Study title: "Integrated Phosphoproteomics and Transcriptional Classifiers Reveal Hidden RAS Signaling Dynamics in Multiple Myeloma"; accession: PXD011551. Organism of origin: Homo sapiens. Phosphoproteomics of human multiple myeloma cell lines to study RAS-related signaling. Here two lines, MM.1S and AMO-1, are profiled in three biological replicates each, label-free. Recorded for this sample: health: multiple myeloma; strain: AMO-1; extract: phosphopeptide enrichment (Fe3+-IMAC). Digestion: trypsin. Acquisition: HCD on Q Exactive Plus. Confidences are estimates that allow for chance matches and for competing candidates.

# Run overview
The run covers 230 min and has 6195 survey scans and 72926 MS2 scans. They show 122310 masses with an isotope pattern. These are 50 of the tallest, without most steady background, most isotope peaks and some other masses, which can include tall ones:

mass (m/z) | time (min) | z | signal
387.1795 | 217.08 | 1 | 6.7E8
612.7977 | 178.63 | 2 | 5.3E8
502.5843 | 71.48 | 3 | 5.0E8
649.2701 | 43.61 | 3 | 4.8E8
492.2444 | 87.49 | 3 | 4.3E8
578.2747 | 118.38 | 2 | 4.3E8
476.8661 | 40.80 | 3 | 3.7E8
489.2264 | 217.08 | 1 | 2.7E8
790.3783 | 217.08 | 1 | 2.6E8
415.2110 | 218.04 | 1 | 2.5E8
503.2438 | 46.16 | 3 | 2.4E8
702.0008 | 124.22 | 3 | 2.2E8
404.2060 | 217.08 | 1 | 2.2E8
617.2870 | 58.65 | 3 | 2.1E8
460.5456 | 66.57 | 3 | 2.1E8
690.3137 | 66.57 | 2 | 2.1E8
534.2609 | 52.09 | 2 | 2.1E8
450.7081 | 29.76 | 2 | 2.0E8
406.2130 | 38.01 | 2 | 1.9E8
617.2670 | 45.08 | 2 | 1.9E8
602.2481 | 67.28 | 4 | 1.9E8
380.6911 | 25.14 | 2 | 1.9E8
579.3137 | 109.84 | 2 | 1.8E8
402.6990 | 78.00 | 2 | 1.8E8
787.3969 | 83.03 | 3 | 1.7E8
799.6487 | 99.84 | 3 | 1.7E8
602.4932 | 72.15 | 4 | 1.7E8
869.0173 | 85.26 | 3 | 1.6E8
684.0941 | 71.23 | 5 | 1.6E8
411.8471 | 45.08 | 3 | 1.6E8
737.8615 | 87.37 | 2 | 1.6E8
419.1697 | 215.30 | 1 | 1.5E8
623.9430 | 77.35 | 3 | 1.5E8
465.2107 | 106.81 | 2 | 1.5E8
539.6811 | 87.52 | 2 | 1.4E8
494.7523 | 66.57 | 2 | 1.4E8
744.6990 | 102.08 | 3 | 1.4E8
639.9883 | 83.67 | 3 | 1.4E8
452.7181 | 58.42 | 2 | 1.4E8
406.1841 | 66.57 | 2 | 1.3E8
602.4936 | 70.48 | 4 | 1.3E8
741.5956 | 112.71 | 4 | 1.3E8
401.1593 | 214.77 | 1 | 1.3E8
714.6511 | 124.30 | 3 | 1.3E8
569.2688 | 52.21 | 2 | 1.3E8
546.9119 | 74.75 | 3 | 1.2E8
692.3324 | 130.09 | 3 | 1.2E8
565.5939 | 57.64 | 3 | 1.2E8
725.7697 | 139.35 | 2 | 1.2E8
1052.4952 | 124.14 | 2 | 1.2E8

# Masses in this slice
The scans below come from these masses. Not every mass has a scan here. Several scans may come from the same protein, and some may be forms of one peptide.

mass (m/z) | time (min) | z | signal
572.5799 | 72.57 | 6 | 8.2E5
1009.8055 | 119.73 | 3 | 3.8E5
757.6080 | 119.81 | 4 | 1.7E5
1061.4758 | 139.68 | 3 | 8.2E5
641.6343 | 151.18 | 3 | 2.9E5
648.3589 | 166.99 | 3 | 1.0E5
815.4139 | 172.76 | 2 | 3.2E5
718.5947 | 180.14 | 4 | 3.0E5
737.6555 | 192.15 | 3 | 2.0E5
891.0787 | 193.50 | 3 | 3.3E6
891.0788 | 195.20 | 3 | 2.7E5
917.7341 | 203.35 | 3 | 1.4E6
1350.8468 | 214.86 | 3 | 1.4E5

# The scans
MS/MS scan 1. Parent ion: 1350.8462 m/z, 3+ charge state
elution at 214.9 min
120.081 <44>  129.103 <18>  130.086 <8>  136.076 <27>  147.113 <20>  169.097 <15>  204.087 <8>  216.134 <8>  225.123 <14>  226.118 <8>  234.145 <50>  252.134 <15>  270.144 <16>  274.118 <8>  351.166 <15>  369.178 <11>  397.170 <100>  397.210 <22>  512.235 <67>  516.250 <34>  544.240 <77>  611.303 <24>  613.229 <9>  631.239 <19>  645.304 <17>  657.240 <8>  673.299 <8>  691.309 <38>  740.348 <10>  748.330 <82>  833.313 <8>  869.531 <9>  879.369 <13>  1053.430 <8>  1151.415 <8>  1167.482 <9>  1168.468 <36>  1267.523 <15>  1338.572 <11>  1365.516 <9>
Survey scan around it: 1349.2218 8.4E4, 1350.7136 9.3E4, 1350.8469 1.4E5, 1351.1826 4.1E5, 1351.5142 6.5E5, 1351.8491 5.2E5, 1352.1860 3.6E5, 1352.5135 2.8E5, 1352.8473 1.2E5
Peak annotations: 147.113 y1, 234.145 y2, 397.210 y3, 512.235 y4, 611.303 y5, 740.348 y6, 1151.415 y9, 1365.516 y11, 225.123 b2, 397.170 b4, 544.240 b5, 691.309 b6, 748.330 b7, 879.369 b8, 1167.482 b11, 129.103 y1-H2O, 130.086 y1-NH3, 216.134 y2-H2O, 1053.430 y9-H3PO4, 1168.468 y10-H3PO4, 1267.523 y11-H3PO4, 1338.572 y12-H3PO4, 673.299 b6-H2O, 369.178 a4, 169.097 int PA, 252.134 int PAT-H2O, 270.144 int PAT, 631.239 int PATMDD, 120.081 imm F, 136.076 imm Y
Peptide candidates:
#1 (-17.03)-QLGDFFGMSNSYAEC(+57.02)YPATMDDMAVDS(+79.97)DEEVDYSK (99%)

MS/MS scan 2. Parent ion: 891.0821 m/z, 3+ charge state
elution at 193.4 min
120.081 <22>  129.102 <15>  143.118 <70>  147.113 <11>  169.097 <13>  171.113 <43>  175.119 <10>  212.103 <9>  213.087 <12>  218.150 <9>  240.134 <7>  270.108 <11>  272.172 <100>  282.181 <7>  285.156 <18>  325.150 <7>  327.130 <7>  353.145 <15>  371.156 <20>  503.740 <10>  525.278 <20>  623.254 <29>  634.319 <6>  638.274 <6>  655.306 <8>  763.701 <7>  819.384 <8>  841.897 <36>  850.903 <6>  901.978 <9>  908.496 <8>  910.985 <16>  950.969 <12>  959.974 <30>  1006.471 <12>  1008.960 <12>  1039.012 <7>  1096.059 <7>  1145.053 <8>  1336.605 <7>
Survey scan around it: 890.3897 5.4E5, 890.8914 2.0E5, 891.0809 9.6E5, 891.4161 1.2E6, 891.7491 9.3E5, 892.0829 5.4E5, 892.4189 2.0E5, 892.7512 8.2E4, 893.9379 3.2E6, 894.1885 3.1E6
Peak annotations: 175.119 y1, 272.172 y2, 623.254 y5, 1006.471 y9, 503.740 y9++, 1008.960 y19++, 171.113 b2, 285.156 b3, 655.306 b7, 525.278 y5-H3PO4, 908.496 y9-H3PO4, 1336.605 y13-H3PO4, 819.384 y16-H3PO4++, 959.974 y19-H3PO4++, 1039.012 y21-H3PO4++, 1145.053 y23-H3PO4++, 638.274 b7-NH3, 143.118 a2, 169.097 int PA, 212.103 int NP, 213.087 int PD, 270.108 int PDG, 282.181 int PAL, 327.130 int NPD, 371.156 int PDGT, 120.081 imm F
Peptide candidates:
#1 GLNPDGTPALSTLGGFS(+79.97)PASKPSS(+79.97)PR (80%)
#2 GLNPDGTPALSTLGGFS(+79.97)PASKPS(+79.97)SPR (5%)

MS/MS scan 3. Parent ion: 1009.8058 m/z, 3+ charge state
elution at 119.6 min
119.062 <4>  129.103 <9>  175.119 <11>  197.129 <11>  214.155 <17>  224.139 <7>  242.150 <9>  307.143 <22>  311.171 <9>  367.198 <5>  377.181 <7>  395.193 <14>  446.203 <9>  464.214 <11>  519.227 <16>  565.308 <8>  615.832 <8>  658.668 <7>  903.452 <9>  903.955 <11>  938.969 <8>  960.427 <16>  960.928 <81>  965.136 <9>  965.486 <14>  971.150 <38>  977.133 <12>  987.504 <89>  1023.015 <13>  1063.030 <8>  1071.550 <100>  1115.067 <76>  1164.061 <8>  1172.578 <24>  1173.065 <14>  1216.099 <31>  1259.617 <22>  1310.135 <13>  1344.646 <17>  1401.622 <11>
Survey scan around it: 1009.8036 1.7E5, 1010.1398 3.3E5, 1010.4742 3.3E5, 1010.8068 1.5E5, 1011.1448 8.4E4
Peak annotations: 175.119 y1, 565.308 y10++, 615.832 y11++, 903.452 y17++, 938.969 y18++, 987.504 y19++, 1023.015 y20++, 1071.550 y21++, 1115.067 y22++, 1172.578 y23++, 1216.099 y24++, 1259.617 y25++, 1310.135 y26++, 242.150 b2, 1063.030 y21-NH3++, 1164.061 y23-NH3++, 1344.646 y27-H3PO4++, 224.139 b2-H2O, 311.171 b3-H3PO4, 214.155 a2, 197.129 int PV, 903.955 y17++ iso1
Peptide candidates:
#1 QLS(+79.97)TSSDSPAPASSSSQVTASTSQQPVRR (90%)

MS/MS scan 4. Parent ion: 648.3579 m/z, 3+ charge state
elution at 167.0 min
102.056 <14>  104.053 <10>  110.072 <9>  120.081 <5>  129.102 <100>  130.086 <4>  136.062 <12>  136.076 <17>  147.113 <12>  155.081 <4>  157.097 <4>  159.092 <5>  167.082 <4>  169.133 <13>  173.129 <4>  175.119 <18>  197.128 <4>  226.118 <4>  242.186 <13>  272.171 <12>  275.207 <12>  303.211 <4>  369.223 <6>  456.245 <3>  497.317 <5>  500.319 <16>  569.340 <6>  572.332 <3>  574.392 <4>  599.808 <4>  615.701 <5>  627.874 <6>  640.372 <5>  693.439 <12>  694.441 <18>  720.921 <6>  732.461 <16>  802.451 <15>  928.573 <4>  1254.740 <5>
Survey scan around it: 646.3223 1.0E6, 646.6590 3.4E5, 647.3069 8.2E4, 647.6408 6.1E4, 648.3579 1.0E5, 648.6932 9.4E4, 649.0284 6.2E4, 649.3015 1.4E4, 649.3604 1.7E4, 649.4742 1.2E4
Peak annotations: 147.113 y1, 275.207 y2, 574.392 y5, 732.461 y7, 928.573 y9, 242.186 b2, 129.102 y1-H2O, 130.086 y1-NH3, 1254.740 y13-H3PO4, 627.874 y13-H3PO4++, 720.921 y15-H3PO4++, 802.451 y16-H3PO4++, 615.701 parent-H3PO4+++, 136.076 imm Y
Peptide candidates:
#1 IKYSVGSLS(+79.97)PVSASVLKK (75%)
#2 IKYSVGS(+79.97)LSPVSASVLKK (15%)

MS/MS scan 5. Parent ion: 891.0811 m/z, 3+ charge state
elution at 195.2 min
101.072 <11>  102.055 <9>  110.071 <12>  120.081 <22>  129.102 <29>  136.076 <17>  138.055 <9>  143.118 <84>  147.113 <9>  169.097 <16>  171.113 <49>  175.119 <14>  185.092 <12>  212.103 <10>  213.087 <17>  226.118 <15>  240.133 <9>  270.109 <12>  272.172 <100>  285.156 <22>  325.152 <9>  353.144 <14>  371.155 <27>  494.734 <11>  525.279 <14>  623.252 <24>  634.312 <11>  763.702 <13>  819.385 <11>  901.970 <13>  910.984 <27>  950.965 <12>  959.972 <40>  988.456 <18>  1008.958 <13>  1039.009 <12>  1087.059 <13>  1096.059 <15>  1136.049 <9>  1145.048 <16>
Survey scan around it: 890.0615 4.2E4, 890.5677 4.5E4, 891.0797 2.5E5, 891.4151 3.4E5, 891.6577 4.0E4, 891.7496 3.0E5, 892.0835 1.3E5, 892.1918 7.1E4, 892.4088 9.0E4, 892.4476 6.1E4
Peak annotations: 175.119 y1, 272.172 y2, 623.252 y5, 1008.958 y19++, 171.113 b2, 285.156 b3, 525.279 y5-H3PO4, 988.456 y9-H3PO4, 494.734 y9-H3PO4++, 819.385 y16-H3PO4++, 959.972 y19-H3PO4++, 1039.009 y21-H3PO4++, 1145.048 y23-H3PO4++, 143.118 a2, 169.097 int PA, 185.092 int SP, 212.103 int NP, 213.087 int PD, 270.109 int PDG, 371.155 int PDGT, 120.081 imm F
Peptide candidates:
#1 GLNPDGTPALSTLGGFSPAS(+79.97)KPSS(+79.97)PR (75%)
#2 GLNPDGTPALSTLGGFSPAS(+79.97)KPS(+79.97)SPR (5%)

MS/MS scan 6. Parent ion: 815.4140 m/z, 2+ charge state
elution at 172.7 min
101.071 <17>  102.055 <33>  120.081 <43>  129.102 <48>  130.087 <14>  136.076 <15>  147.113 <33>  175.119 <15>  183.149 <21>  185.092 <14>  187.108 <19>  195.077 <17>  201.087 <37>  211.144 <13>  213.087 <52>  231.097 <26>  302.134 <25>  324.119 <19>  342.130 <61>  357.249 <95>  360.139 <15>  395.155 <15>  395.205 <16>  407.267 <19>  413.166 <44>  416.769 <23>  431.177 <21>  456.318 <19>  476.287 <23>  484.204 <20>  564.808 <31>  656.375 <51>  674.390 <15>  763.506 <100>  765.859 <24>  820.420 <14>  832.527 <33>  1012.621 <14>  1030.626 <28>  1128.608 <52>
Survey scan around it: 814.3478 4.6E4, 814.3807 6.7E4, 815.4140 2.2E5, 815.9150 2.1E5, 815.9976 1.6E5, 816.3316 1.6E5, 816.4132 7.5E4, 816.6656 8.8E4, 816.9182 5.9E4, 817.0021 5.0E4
Peak annotations: 147.113 y1, 357.249 y3, 456.318 y4, 763.506 y7, 1128.608 y10, 564.808 y10++, 231.097 b2, 360.139 b3, 431.177 b4, 129.102 y1-H2O, 130.087 y1-NH3, 832.527 y8-H3PO4, 416.769 y8-H3PO4++, 1030.626 y10-H3PO4, 213.087 b2-H2O, 342.130 b3-H2O, 413.166 b4-H2O, 484.204 b5-H2O, 102.055 a1, 183.149 int PI-CO, 201.087 int EA, 211.144 int PI, 302.134 int TEA, 407.267 int PPIV
Peptide candidates:
#1 ETEAAPTS(+79.97)PPIVPLK (99%)

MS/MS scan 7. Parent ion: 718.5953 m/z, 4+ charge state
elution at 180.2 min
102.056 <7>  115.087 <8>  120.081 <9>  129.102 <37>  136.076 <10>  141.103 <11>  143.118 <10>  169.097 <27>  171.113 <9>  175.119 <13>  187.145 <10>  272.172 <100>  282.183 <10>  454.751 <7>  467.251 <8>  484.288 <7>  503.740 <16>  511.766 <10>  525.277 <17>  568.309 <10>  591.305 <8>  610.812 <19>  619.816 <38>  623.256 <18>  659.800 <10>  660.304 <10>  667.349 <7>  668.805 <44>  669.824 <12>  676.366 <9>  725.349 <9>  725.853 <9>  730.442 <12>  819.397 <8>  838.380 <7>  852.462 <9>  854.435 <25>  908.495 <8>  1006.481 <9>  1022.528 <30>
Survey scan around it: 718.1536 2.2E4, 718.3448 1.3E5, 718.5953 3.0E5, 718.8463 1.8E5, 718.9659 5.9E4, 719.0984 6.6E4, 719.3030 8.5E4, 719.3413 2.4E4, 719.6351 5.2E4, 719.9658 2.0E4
Peak annotations: 175.119 y1, 272.172 y2, 623.256 y5, 838.380 y7, 1006.481 y9, 503.740 y9++, 484.288 b5, 854.435 b9, 1022.528 b11, 511.766 b11++, 568.309 b12++, 525.277 y5-H3PO4, 908.495 y9-H3PO4, 454.751 y9-H3PO4++, 668.805 y13-H3PO4++, 725.349 y14-H3PO4++, 120.081 b3-H2O++, 141.103 int PA-CO, 143.118 int GL-CO, 169.097 int PA, 171.113 int GL, 282.183 int PAL, 725.853 y14-H3PO4++ iso1
Peptide candidates:
#1 AKGLNPDGTPALSTLGGFS(+79.97)PASKPSS(+79.97)PR picked at isotope +1 (80%)
#2 AKGLNPDGTPALSTLGGFS(+79.97)PASKPS(+79.97)SPR picked at isotope +1 (5%)

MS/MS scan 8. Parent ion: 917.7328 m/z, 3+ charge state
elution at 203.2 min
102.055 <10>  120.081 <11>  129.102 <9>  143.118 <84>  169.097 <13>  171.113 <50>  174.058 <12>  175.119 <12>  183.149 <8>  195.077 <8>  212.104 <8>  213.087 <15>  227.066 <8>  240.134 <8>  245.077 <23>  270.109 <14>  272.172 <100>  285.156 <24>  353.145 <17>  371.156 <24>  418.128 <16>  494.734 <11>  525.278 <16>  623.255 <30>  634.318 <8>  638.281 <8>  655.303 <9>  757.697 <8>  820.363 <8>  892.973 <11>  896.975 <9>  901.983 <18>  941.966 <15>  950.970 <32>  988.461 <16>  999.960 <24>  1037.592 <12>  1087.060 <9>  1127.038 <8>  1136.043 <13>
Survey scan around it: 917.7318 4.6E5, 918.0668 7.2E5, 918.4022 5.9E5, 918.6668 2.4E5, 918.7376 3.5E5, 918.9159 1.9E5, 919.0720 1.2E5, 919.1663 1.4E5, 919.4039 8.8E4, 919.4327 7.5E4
Peak annotations: 175.119 y1, 272.172 y2, 623.255 y5, 171.113 b2, 285.156 b3, 655.303 b7, 525.278 y5-H3PO4, 820.363 y7-H3PO4, 988.461 y9-H3PO4, 494.734 y9-H3PO4++, 999.960 y19-H3PO4++, 638.281 b7-NH3, 143.118 a2, 169.097 int PA, 212.104 int NP, 213.087 int PD, 270.109 int PDG, 371.156 int PDGT, 120.081 imm F
Peptide candidates:
#1 GLNPDGTPALSTLGGFS(+79.97)PAS(+79.97)KPSS(+79.97)PR (70%)
#2 GLNPDGTPALS(+79.97)TLGGFSPAS(+79.97)KPSS(+79.97)PR (5%)
#3 GLNPDGTPALSTLGGFS(+79.97)PAS(+79.97)KPS(+79.97)SPR (5%)
#4 GLNPDGTPALST(+79.97)LGGFSPAS(+79.97)KPSS(+79.97)PR (5%)

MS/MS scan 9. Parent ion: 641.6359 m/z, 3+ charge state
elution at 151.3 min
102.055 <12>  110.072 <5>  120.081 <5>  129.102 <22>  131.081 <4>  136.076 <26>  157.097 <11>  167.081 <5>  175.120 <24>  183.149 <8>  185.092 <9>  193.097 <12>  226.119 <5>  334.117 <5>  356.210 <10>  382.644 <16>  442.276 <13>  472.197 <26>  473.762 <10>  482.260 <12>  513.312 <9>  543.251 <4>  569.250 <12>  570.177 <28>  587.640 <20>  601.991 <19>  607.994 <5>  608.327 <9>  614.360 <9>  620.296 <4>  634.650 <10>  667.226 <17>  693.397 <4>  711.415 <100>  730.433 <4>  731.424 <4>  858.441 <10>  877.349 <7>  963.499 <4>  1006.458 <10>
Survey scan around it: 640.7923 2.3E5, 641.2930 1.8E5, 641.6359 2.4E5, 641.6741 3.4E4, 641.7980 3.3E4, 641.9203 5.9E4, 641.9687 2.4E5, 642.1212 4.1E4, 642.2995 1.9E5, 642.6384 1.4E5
Peak annotations: 175.120 y1, 442.276 y4, 513.312 y5, 614.360 y6, 711.415 y7, 356.210 y7++, 858.441 y8, 570.177 b4, 667.226 b5, 334.117 b5++, 382.644 b6++, 693.397 y7-H2O, 472.197 b4-H3PO4, 569.250 b5-H3PO4, 620.296 parent-CH4SO+++, 226.119 int APG
Peptide candidates:
#1 RMS(+79.97)DPPLSTM(+15.99)PTAPGLR (99%)

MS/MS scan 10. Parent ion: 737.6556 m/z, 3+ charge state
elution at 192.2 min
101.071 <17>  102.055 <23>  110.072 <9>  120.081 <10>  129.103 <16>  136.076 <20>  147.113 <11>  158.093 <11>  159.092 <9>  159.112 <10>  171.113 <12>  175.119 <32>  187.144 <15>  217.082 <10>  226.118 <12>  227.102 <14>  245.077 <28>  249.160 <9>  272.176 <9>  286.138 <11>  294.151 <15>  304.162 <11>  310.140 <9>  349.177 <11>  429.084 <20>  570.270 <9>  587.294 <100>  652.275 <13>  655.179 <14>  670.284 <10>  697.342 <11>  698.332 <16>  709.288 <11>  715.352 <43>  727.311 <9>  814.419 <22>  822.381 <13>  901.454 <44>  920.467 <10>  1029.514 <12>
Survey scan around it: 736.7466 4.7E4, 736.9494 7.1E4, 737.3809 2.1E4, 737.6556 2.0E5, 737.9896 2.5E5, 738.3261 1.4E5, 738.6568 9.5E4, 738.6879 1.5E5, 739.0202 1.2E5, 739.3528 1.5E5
Peak annotations: 175.119 y1, 304.162 y2, 587.294 y4, 294.151 y4++, 715.352 y5, 814.419 y6, 901.454 y7, 1029.514 y8, 429.084 b3, 655.179 b5, 158.093 y1-NH3, 570.270 y4-NH3, 697.342 y5-H2O, 698.332 y5-NH3, 349.177 y5-H2O++, 670.284 b6-H3PO4, 727.311 b7-H3PO4, 171.113 int LG, 217.082 int DE-CO, 226.118 int QP, 227.102 int PE, 245.077 int DE, 286.138 int GLD, 101.071 imm Q, 102.055 imm E, 159.092 imm W
Peptide candidates:
#1 C(+57.02)S(+79.97)TPELGLDEQSVQPWER (50%)
#2 C(+57.02)ST(+79.97)PELGLDEQSVQPWER (50%)

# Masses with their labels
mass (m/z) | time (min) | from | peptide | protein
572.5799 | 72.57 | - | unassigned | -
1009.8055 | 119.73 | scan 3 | QLS(+79.97)TSSDSPAPASSSSQVTASTSQQPVRR | KANSL1
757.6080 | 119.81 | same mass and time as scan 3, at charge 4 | QLS(+79.97)TSSDSPAPASSSSQVTASTSQQPVRR | KANSL1
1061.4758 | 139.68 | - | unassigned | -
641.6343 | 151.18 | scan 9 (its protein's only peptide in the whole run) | RMS(+79.97)DPPLSTM(+15.99)PTAPGLR | SH3BP2 (rests on one peptide)
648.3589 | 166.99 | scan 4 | IKYSVGSLS(+79.97)PVSASVLKK (site uncertain) | DBF4
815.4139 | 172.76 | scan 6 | ETEAAPTS(+79.97)PPIVPLK | KANSL1
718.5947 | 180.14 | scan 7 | AKGLNPDGTPALSTLGGFS(+79.97)PASKPSS(+79.97)PR picked at isotope +1 (site uncertain) | CCNL1
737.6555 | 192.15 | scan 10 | C(+57.02)S(+79.97)TPELGLDEQSVQPWER (site uncertain) | KANSL1
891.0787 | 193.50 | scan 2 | GLNPDGTPALSTLGGFS(+79.97)PASKPSS(+79.97)PR (site uncertain) | CCNL1
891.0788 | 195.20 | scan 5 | GLNPDGTPALSTLGGFSPAS(+79.97)KPSS(+79.97)PR (site uncertain) | CCNL1
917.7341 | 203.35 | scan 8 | GLNPDGTPALSTLGGFS(+79.97)PAS(+79.97)KPSS(+79.97)PR (site uncertain) | CCNL1
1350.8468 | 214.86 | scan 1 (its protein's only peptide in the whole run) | (-17.03)-QLGDFFGMSNSYAEC(+57.02)YPATMDDMAVDS(+79.97)DEEVDYSK | IK (rests on one peptide)

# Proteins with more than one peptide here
- Scans 2, 5, 7 and 8: 2 peptides of Cyclin-L1 (CCNL1, Q9UK58). These scans cover residues 317-344 of its 526 residues.
- Scans 3, 6 and 10: 3 peptides of KAT8 regulatory NSL complex subunit 1 (KANSL1, Q7Z3B3). These scans cover residues 825-853, 1020-1037 and 1075-1089 of its 1105 residues.